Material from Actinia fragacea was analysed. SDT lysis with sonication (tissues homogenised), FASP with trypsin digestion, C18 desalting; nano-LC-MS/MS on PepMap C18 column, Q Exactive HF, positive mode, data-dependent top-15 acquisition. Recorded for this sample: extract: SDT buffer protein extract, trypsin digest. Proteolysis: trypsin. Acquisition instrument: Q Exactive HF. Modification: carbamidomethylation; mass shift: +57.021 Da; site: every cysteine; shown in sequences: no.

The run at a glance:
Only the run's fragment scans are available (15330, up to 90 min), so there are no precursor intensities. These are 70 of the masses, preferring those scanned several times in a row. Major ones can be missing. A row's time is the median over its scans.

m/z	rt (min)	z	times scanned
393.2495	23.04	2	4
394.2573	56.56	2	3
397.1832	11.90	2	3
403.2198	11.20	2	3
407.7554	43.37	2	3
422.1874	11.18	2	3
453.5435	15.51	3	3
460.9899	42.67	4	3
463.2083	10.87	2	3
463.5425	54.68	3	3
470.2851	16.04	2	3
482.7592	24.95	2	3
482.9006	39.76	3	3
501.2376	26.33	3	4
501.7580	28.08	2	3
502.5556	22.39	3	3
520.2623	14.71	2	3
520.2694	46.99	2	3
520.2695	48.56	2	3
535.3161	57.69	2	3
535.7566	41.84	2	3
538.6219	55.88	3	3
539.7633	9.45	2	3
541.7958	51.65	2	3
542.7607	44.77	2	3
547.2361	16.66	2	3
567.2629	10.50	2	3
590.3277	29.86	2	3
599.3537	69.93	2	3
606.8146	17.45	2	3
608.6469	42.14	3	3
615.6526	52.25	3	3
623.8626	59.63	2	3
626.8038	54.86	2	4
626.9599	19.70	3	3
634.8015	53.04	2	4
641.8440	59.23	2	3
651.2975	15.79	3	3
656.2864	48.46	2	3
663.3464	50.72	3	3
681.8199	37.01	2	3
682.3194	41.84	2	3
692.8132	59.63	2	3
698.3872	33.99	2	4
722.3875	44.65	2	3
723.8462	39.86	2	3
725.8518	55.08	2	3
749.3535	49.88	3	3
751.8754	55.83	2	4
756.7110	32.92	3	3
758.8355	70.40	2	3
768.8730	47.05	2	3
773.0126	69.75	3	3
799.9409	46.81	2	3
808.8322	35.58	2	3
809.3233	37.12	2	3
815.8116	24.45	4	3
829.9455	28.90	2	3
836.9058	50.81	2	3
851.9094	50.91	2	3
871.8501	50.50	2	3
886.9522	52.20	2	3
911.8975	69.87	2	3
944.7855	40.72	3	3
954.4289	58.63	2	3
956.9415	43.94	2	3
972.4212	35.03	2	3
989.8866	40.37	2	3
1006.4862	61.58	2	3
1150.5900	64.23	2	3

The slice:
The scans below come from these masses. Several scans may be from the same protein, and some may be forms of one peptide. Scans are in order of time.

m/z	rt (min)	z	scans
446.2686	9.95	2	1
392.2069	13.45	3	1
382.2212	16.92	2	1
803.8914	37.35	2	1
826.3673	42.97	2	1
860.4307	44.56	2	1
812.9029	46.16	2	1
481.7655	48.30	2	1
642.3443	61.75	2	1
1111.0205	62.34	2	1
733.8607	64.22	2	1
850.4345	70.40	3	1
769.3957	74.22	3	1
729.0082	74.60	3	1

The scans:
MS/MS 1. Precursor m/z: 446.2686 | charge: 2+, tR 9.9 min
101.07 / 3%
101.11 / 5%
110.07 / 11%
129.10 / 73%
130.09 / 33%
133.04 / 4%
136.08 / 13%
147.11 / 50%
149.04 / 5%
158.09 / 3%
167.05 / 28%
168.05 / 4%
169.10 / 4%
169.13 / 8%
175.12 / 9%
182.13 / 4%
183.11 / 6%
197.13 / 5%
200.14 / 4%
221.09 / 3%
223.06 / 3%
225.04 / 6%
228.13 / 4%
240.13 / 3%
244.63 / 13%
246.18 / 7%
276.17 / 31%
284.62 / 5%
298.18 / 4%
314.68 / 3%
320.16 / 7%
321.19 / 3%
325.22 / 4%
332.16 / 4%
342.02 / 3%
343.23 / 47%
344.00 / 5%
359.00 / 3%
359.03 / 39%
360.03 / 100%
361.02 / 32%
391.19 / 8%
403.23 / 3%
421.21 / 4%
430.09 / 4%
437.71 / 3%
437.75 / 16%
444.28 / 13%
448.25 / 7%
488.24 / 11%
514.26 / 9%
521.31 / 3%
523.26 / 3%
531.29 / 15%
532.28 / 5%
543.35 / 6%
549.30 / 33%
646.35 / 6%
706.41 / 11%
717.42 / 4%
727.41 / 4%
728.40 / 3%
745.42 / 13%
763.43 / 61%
Fragment ions: 129.10 [y1-18]; 763.43 [y7]; 147.11 [y1]; 343.23 [y3]; 549.30 [b5]; 130.09 [y1-17]; 437.75 [precursor-17(2+)]; 531.29 [b5-18]; 136.08 [immonium Y]; 444.28 [y4]; 745.42 [b7]; 706.41 [y6]; 169.13 [internal PV-28]; 246.18 [y2]; 448.25 [b4]; 320.16 [internal GYV]; 543.35 [y5]; 646.35 [b6]; 532.28 [b5-17]; 197.13 [internal PV]; 101.11 [a1]; 298.18 [internal VTP]; 325.22 [y3-18]; 727.41 [b7-18]; 169.10 [b2-17]; 421.21 [internal GYVT]; 332.16 [b3-17]; 521.31 [a5]; 314.68 [b6-18(2+)]; 321.19 [a3]; 221.09 [internal GY]; 728.40 [b7-17]
Top hit: KGYVTPVK (very high)
Protein: Cathepsin L1-like (LOC116305713, A0A6P8J027, Actinia tenebrosa)

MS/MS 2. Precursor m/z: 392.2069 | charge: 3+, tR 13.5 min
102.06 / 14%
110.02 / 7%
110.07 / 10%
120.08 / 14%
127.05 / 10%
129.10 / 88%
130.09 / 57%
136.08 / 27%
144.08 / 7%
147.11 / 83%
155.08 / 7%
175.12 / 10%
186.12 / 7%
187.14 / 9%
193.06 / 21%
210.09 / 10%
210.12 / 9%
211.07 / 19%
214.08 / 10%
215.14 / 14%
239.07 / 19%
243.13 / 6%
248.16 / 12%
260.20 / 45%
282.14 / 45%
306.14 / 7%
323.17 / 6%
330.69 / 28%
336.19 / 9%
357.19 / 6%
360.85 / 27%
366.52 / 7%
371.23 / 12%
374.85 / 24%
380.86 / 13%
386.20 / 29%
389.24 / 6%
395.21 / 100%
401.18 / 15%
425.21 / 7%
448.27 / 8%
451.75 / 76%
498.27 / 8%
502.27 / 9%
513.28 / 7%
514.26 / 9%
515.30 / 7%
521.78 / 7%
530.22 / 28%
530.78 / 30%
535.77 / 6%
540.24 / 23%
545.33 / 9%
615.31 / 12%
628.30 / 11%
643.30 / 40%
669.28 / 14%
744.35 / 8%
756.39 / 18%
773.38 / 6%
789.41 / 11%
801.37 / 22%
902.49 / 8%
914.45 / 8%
Fragment ions: no ion series assigned
Top hit: no peptide assigned

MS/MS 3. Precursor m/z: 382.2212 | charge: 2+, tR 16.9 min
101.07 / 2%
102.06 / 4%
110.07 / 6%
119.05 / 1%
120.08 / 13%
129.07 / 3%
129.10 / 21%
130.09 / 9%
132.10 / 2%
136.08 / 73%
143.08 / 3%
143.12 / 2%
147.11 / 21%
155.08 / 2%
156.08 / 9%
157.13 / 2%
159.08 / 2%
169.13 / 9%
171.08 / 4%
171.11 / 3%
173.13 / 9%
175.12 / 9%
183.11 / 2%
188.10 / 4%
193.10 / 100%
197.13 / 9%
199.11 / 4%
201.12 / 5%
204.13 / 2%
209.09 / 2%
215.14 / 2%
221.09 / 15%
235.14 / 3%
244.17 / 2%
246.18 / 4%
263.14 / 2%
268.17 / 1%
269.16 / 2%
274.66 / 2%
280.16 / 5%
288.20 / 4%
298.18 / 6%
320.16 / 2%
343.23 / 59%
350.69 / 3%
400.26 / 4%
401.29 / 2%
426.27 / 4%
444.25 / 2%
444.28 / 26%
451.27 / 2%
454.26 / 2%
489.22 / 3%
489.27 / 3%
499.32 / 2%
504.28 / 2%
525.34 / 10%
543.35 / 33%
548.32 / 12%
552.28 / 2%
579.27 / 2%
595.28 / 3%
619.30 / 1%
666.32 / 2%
Against scan 1, the neutral mass is about 128.09 Da lighter. Recurring here: that scan's y1, y2, y3, y4 and y5. Shifted by that mass: scan 1's b4 to 320.16 (b3 here).
Fragment ions: 193.10 [a2]; 136.08 [immonium Y]; 343.23 [y3]; 543.35 [y5]; 444.28 [y4]; 147.11 [y1]; 129.10 [y1-18]; 221.09 [b2]; 525.34 [y5-18]; 130.09 [y1-17]; 197.13 [internal PV]; 173.13 [internal VT-28]; 169.13 [internal PV-28]; 298.18 [internal VTP]; 201.12 [internal VT]; 280.16 [internal VTP-18]; 199.11 [internal TP]; 246.18 [y2]; 426.27 [y4-18]; 235.14 [internal YV-28]; 171.11 [internal TP-28]; 183.11 [internal VT-18]; 320.16 [b3]; 263.14 [internal YV]
Top hit: GYVTPVK (very high)
Protein: Cathepsin L1-like (LOC116305713, A0A6P8J027, Actinia tenebrosa)

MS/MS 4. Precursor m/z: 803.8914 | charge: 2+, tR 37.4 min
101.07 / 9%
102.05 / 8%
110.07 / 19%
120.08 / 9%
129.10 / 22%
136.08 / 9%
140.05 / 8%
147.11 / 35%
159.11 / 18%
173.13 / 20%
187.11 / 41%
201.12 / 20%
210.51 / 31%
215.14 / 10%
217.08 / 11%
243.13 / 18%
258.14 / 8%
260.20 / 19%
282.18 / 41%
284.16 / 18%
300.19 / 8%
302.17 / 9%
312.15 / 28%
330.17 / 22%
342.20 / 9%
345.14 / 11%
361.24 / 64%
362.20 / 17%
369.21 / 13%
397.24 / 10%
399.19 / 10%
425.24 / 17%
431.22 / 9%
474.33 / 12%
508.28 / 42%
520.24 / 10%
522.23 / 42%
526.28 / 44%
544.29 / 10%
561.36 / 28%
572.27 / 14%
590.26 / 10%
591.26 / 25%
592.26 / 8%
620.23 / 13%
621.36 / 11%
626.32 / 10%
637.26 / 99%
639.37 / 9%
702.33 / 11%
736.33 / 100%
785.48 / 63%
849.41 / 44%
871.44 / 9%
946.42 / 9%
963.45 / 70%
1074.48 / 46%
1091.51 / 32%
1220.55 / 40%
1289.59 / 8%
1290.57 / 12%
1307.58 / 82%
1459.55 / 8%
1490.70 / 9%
Fragment ions: 736.33 [y6]; 637.26 [y5]; 1307.58 [y11]; 963.45 [y8]; 1074.48 [y9-17]; 849.41 [y7]; 522.23 [y4]; 282.18 [b3-18]; 187.11 [b2]; 1220.55 [y10]; 147.11 [y1]; 1091.51 [y9]; 312.15 [internal LSE-18]; 330.17 [internal LSE]; 129.10 [y1-18]; 173.13 [internal SL-28]; 201.12 [internal SL]; 159.11 [a2]; 362.20 [y3]; 369.21 [b4-18]; 620.23 [y5-17]; 217.08 [internal SE]; 345.14 [internal SEQ]; 702.33 [y12-17(2+)]; 626.32 [b6-18]; 871.44 [b8]; 101.07 [immonium Q]; 946.42 [y8-17]; 258.14 [y2-17]; 102.05 [immonium E]; 300.19 [b3]; 1289.59 [y11-18]
Top hit: VSLSEQNLVDCSQK (very high)
Protein: Cathepsin L1-like (LOC116305713, A0A6P8J027, Actinia tenebrosa)

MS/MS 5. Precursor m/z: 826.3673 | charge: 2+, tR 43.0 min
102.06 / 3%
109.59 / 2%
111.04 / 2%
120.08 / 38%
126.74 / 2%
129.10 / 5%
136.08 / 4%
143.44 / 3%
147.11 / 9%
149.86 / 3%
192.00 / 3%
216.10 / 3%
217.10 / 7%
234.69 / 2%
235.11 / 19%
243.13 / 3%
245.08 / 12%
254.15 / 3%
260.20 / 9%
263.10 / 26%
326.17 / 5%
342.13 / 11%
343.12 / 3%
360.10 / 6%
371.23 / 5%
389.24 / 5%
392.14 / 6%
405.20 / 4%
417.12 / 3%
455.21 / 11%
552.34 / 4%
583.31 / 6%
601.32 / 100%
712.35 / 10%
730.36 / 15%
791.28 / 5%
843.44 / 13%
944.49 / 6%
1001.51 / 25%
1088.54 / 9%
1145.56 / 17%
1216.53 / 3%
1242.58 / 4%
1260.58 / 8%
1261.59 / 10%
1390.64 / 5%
Fragment ions: 601.32 [y5]; 120.08 [immonium F]; 263.10 [b2]; 1001.51 [y9]; 235.11 [a2]; 1145.56 [y11]; 730.36 [y6]; 843.44 [y7]; 245.08 [internal DE]; 455.21 [internal IEPD]; 342.13 [internal EPD]; 1261.59 [y12 13C]; 712.35 [y6-18]; 1088.54 [y10]; 260.20 [y2]; 147.11 [y1]; 1260.58 [y12]; 944.49 [y8]; 392.14 [b3]; 583.31 [y5-18]; 360.10 [internal DED]; 389.24 [y3]; 129.10 [y1-18]; 371.23 [y3-18]; 791.28 [b8-18]; 1242.58 [y12-18]; 243.13 [internal IE]; 417.12 [internal DEDG]; 102.06 [immonium E]
Top hit: FDEDGSGTIEPDELK (very high)
Protein: Calcium-binding protein LPS1-alpha-like (LOC116299632, A0A6P8IDD9, Actinia tenebrosa)

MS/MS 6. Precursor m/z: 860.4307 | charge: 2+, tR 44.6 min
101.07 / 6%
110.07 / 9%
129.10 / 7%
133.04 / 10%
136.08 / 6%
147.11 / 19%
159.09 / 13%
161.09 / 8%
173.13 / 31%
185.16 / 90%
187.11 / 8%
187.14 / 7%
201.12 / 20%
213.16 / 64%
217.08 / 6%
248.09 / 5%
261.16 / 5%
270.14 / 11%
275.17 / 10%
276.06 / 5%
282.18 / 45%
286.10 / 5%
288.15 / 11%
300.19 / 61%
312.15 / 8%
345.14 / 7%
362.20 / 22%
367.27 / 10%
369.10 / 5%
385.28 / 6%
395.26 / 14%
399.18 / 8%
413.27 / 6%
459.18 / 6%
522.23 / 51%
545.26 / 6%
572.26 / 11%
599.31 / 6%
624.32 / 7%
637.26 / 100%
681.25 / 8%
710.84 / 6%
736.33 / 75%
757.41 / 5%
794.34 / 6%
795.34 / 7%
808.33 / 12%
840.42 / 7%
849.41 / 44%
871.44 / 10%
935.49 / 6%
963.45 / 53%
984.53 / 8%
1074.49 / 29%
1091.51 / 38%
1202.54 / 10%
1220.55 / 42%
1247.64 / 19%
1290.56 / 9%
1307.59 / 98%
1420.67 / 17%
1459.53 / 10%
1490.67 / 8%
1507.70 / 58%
Compared with scan 4, this peptide measures about 113.08 Da heavier. Recurring here: scan 4's y4, y5, y6, y7, y8, y9, y10 and y11. Shifted by that mass: scan 4's b2 to 300.19 (b3 here), b3 to 413.27 (b4 here), b8 to 984.53 (b9 here).
Fragment ions: 637.26 [y5]; 1307.59 [y11]; 185.16 [a2]; 736.33 [y6]; 213.16 [b2]; 300.19 [b3]; 1507.70 [y13]; 963.45 [y8]; 522.23 [y4]; 282.18 [b3-18]; 849.41 [y7]; 1220.55 [y10]; 1091.51 [y9]; 173.13 [internal SL-28]; 1074.49 [y9-17]; 362.20 [y3]; 201.12 [internal SL]; 147.11 [y1]; 1420.67 [y12]; 395.26 [b4-18]; 270.14 [internal SLS-18]; 288.15 [internal SLS]; 133.04 [immonium C(cam)]; 1202.54 [y10-18]; 275.17 [y2]; 871.44 [b8]; 1290.56 [y11-17]; 187.11 [internal VS]; 1490.67 [y13-17]; 984.53 [b9]; 129.10 [y1-18]; 345.14 [internal SEQ]; 710.84 [y12(2+)]; 385.28 [a4]; 459.18 [internal SEQN]; 101.07 [immonium Q]; 217.08 [internal SE]; 413.27 [b4]; 757.41 [b7]; 276.06 [internal DC]
Top hit: LVSLSEQNLVDCSQK (very high)
Protein: Cathepsin L1-like (LOC116305713, A0A6P8J027, Actinia tenebrosa)

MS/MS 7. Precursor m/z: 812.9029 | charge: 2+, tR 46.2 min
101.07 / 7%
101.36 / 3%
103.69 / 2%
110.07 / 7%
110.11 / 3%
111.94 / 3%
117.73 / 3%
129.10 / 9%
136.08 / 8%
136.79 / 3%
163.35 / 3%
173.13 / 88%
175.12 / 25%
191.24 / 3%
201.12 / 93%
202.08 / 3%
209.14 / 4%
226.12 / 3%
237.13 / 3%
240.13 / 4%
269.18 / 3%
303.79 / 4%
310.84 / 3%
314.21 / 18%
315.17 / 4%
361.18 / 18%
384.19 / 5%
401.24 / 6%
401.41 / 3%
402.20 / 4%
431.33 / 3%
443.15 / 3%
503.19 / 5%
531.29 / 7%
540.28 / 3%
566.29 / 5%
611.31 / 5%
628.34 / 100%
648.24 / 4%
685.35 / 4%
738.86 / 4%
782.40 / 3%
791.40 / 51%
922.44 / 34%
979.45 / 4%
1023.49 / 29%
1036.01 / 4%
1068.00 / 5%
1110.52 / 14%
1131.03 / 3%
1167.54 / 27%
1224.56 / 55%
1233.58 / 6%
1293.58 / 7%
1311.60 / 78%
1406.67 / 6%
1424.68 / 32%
Fragment ions: 201.12 [b2]; 173.13 [a2]; 1311.60 [y11]; 1224.56 [y10]; 1424.68 [y12]; 175.12 [y1]; 314.21 [b3]; 136.08 [immonium Y]; 1293.58 [y11-18]; 401.24 [b4]; 1406.67 [y12-18]
Top hit: LSLSPNMNTYLTDR (high)
Protein: Allatostatin-A receptor-like (LOC116298286, A0A6P8I1X3, Actinia tenebrosa)

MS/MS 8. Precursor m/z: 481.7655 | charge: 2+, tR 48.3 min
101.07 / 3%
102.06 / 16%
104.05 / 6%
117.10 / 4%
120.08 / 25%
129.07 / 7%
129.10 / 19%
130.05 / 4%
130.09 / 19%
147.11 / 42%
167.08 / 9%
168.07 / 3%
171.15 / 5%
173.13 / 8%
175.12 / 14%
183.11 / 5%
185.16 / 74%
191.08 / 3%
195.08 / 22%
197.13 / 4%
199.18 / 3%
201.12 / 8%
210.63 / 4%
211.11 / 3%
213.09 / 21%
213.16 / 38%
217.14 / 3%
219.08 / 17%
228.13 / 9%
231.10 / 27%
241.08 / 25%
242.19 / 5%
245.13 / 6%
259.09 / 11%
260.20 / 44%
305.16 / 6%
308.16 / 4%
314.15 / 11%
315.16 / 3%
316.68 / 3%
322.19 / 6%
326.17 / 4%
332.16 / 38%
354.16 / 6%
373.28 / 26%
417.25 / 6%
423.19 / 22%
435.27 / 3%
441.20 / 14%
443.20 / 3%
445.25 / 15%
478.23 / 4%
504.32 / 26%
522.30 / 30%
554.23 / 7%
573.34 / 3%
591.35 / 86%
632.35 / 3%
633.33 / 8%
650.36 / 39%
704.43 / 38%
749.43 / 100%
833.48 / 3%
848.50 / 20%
Fragment ions: 591.35 [y5]; 260.20 [y2]; 147.11 [y1]; 332.16 [internal LSM]; 704.43 [y6]; 231.10 [a2]; 373.28 [y3]; 504.32 [y4]; 241.08 [b2-18]; 130.09 [y1-17]; 129.10 [y1-18]; 102.06 [a1]; 445.25 [internal LSML]; 441.20 [b4-18]; 314.15 [internal LSM-18]; 259.09 [b2]; 354.16 [b3-18]; 104.05 [immonium M]; 242.19 [y2-18]; 833.48 [y7]; 573.34 [y5-18]
Top hit: EELSMLLK (very high)
Protein: Calcium-binding protein LPS1-alpha-like (LOC116299632, A0A6P8IDD9, Actinia tenebrosa)
Likely also present: IVVQSLFR (2+), giving 175.12 [y1]; 213.16 [b2]; 322.19 [y2]; 435.27 [y3]; 522.30 [y4]; 650.36 [y5]; 749.43 [y6]; 848.50 [y7]

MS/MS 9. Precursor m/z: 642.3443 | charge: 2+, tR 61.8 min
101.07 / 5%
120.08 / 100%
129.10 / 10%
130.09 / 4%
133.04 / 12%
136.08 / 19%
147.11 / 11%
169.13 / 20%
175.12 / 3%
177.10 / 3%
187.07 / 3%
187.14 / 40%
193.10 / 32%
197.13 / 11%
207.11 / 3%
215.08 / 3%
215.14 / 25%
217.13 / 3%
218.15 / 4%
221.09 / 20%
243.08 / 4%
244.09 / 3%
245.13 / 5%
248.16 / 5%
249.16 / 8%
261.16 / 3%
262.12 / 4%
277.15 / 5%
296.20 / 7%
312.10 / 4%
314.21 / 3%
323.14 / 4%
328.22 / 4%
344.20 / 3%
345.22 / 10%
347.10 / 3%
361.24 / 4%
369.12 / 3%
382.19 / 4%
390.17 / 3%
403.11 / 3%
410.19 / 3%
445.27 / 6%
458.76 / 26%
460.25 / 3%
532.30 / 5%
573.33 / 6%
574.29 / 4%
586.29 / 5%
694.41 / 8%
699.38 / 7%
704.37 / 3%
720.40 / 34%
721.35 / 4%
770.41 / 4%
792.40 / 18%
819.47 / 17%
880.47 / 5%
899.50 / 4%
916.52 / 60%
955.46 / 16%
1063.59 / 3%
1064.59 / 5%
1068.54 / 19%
Fragment ions: 120.08 [immonium F]; 916.52 [y8]; 720.40 [y6]; 193.10 [a2]; 458.76 [y8(2+)]; 221.09 [b2]; 169.13 [internal PV-28]; 136.08 [immonium Y]; 819.47 [y7]; 197.13 [internal PV]; 147.11 [y1]; 129.10 [y1-18]; 699.38 [internal PVFQNL]; 573.33 [y5]; 445.27 [y4]; 245.13 [internal FP]; 586.29 [internal PVFQN]; 532.30 [y9(2+)]; 101.07 [immonium Q]; 899.50 [y8-17]; 218.15 [y2]; 130.09 [y1-17]; 1063.59 [y9]; 390.17 [internal FQN]; 314.21 [y3-17]; 217.13 [internal FP-28]; 344.20 [internal FPV]
Top hit: GYFPVFQNLAK (very high)
Protein: Polyamine oxidase 1-like (LOC116306661, A0A6P8J550, Actinia tenebrosa)

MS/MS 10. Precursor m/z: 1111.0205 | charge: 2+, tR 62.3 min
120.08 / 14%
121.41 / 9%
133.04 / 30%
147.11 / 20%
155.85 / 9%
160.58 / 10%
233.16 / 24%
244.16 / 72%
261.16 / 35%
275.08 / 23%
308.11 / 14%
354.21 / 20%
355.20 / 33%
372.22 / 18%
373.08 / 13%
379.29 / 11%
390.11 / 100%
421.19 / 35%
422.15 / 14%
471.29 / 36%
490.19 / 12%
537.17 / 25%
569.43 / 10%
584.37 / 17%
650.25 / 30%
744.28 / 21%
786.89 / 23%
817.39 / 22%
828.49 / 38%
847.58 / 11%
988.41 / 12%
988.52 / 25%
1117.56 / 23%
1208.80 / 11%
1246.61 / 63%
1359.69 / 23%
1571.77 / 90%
Fragment ions: 390.11 [internal CND]; 1571.77 [y13]; 244.16 [y2]; 1246.61 [y10]; 828.49 [y7]; 471.29 [y4]; 421.19 [b3]; 261.16 [b2]; 355.20 [y3-17]; 133.04 [immonium C(cam)]; 650.25 [b5]; 988.52 [y8]; 537.17 [internal FCND]; 233.16 [a2]; 275.08 [internal CN]; 1359.69 [y11]; 1117.56 [y9]; 744.28 [internal PDIEEC]; 147.11 [y1]; 354.21 [y3-18]; 372.22 [y3]; 584.37 [y5]; 120.08 [immonium F]; 422.15 [internal FCN]; 308.11 [internal FC]
Top hit: IFCNDPDIEECPFIVQPK (very high)
Protein: Ectonucleoside triphosphate diphosphohydrolase 1-like (LOC116307079, A0A6P8IZV8, Actinia tenebrosa)

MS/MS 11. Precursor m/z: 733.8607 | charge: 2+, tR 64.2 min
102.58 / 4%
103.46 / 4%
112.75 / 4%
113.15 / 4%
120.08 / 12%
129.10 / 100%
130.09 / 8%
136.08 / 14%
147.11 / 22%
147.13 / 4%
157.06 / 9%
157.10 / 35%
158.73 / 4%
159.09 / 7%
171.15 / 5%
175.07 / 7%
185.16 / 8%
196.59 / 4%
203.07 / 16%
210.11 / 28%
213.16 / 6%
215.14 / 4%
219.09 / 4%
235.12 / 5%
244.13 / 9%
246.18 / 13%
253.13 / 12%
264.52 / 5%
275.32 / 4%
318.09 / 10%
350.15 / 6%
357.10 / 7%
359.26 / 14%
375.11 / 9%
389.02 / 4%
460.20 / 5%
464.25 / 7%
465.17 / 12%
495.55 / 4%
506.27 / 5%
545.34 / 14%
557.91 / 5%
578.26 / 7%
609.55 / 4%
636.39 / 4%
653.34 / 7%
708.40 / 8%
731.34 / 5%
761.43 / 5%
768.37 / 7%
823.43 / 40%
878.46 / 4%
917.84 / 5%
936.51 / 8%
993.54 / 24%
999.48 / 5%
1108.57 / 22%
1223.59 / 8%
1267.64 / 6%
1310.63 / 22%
Fragment ions: 129.10 [a2]; 823.43 [y6]; 157.10 [b2]; 993.54 [y8]; 1310.63 [y11]; 147.11 [y1]; 1108.57 [y9]; 203.07 [internal SD]; 136.08 [immonium Y]; 545.34 [y4]; 359.26 [y3]; 246.18 [y2]; 465.17 [internal DYW]; 318.09 [internal SDD]; 244.13 [b3]; 375.11 [internal SDDG]; 708.40 [y5]; 936.51 [y7]; 185.16 [internal LV-28]; 130.09 [y1-17]; 1223.59 [y10]; 159.09 [immonium W]; 578.26 [internal IDYW]; 175.07 [internal SD-28]; 213.16 [internal LV]; 350.15 [internal YW]
Top hit: GVSDDGIDYWLVK (very high)
Protein: Cathepsin L1-like (LOC116305713, A0A6P8J027, Actinia tenebrosa)

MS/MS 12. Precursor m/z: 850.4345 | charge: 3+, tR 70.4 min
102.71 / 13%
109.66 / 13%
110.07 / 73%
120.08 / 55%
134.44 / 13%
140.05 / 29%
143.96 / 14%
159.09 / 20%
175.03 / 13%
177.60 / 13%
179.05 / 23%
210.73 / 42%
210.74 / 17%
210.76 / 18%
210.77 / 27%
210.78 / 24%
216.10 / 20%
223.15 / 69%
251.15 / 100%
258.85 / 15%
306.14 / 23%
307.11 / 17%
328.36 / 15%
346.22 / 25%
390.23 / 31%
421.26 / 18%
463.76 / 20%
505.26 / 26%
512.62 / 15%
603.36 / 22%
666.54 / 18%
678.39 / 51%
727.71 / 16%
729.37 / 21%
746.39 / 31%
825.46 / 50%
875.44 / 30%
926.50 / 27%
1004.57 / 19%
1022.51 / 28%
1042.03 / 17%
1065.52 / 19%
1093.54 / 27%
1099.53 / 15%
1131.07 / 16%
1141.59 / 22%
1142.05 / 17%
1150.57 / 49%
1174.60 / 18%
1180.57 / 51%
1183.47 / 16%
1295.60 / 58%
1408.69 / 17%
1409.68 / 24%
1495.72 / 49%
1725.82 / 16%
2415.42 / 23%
Fragment ions: 251.15 [b2]; 110.07 [immonium H]; 223.15 [a2]; 1295.60 [y11]; 120.08 [immonium F]; 1180.57 [y10]; 678.39 [b7]; 825.46 [b8]; 1495.72 [y13]; 390.23 [y3]; 746.39 [y6]; 875.44 [y7]; 1022.51 [y8]; 1093.54 [y9]; 926.50 [b9]; 505.26 [y4]; 346.22 [b3-18]; 1409.68 [y12 13C]; 306.14 [internal GFT]; 1141.59 [b11]; 603.36 [b6-18]; 729.37 [y6-17]; 216.10 [internal QS]; 463.76 [b9(2+)]; 421.26 [b4]; 1408.69 [y12]
Top hit: HLLGSIGFTQSLDSAFEQLDKDK (very high)
Protein: Calcium-binding protein LPS1-alpha-like (LOC116299632, A0A6P8IDD9, Actinia tenebrosa)

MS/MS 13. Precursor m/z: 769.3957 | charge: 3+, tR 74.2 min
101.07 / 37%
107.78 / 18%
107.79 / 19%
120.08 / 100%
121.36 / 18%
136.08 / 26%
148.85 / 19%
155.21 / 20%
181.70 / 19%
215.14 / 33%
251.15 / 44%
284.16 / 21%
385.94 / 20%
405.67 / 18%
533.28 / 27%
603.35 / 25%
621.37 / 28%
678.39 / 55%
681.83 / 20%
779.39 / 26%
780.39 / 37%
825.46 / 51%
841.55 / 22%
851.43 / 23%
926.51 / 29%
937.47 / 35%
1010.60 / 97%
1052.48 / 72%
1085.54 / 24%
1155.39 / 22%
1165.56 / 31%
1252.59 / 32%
Relative to scan 12, the neutral mass is about 243.12 Da lighter. Shared peaks include scan 12's b2, b7, b8 and b9. Shifted by that mass: scan 12's y8 to 779.39 (y6 here), y10 to 937.47 (y8 here), y11 to 1052.48 (y9 here), y12 to 1165.56 (y10 here), y13 to 1252.59 (y11 here).
Fragment ions: 120.08 [immonium F]; 1052.48 [y9]; 678.39 [b7]; 825.46 [b8]; 251.15 [b2]; 101.07 [immonium Q]; 937.47 [y8]; 1252.59 [y11]; 1165.56 [y10]; 926.51 [b9]; 621.37 [b6]; 779.39 [y6]; 603.35 [b6-18]; 681.83 [y12-18(2+)]
Top hit: HLLGSIGFTQSLDSAFEQLDK (very high)
Protein: Calcium-binding protein LPS1-alpha-like (LOC116299632, A0A6P8IDD9, Actinia tenebrosa)

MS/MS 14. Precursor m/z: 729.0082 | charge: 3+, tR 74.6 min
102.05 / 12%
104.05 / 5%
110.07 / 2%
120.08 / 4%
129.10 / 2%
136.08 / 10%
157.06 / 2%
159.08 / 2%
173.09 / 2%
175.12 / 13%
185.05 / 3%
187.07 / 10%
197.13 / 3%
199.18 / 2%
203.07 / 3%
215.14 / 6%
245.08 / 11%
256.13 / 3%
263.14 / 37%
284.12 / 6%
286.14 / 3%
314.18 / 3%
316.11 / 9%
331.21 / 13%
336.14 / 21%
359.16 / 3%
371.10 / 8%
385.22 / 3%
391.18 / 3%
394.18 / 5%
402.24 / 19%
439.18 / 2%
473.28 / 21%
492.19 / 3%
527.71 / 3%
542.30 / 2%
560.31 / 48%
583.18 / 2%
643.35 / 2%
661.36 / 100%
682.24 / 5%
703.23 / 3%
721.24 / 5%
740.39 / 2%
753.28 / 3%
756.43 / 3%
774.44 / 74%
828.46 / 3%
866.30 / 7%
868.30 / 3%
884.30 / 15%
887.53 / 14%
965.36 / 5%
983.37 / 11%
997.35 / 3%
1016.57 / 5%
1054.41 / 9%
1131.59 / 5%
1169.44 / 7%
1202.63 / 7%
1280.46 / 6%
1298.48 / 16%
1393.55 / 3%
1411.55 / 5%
Fragment ions: no ion series assigned
Top hit: no confident match

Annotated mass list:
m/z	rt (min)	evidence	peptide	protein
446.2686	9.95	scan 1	KGYVTPVK	Cathepsin L1-like (A0A6P8J027)
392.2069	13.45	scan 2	unknown	-
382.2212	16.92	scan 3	GYVTPVK	Cathepsin L1-like (A0A6P8J027)
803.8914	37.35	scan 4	VSLSEQNLVDCSQK	Cathepsin L1-like (A0A6P8J027)
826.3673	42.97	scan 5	FDEDGSGTIEPDELK	Calcium-binding protein LPS1-alpha-like (A0A6P8IDD9)
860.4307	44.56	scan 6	LVSLSEQNLVDCSQK	Cathepsin L1-like (A0A6P8J027)
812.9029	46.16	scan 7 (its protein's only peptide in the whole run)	LSLSPNMNTYLTDR	Allatostatin-A receptor-like (A0A6P8I1X3) (rests on one peptide)
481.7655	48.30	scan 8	EELSMLLK	Calcium-binding protein LPS1-alpha-like (A0A6P8IDD9)
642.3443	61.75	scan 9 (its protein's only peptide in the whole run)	GYFPVFQNLAK	Polyamine oxidase 1-like (A0A6P8J550) (rests on one peptide)
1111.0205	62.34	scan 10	IFCNDPDIEECPFIVQPK	Ectonucleoside triphosphate diphosphohydrolase 1-like (A0A6P8IZV8)
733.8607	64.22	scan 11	GVSDDGIDYWLVK	Cathepsin L1-like (A0A6P8J027)
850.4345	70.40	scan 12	HLLGSIGFTQSLDSAFEQLDKDK	Calcium-binding protein LPS1-alpha-like (A0A6P8IDD9)
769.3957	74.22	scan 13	HLLGSIGFTQSLDSAFEQLDK	Calcium-binding protein LPS1-alpha-like (A0A6P8IDD9)
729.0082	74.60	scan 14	unknown	-

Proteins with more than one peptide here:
- Scans 1, 3, 4, 6 and 11: 5 peptides of Cathepsin L1-like (LOC116305713, A0A6P8J027, Actinia tenebrosa). These scans cover residues 123-130, 158-172 and 285-297 of its 331 residues.
- Scans 5, 8, 12 and 13: 4 peptides of Calcium-binding protein LPS1-alpha-like (LOC116299632, A0A6P8IDD9, Actinia tenebrosa). These scans cover residues 35-42, 119-141 and 395-409 of its 453 residues.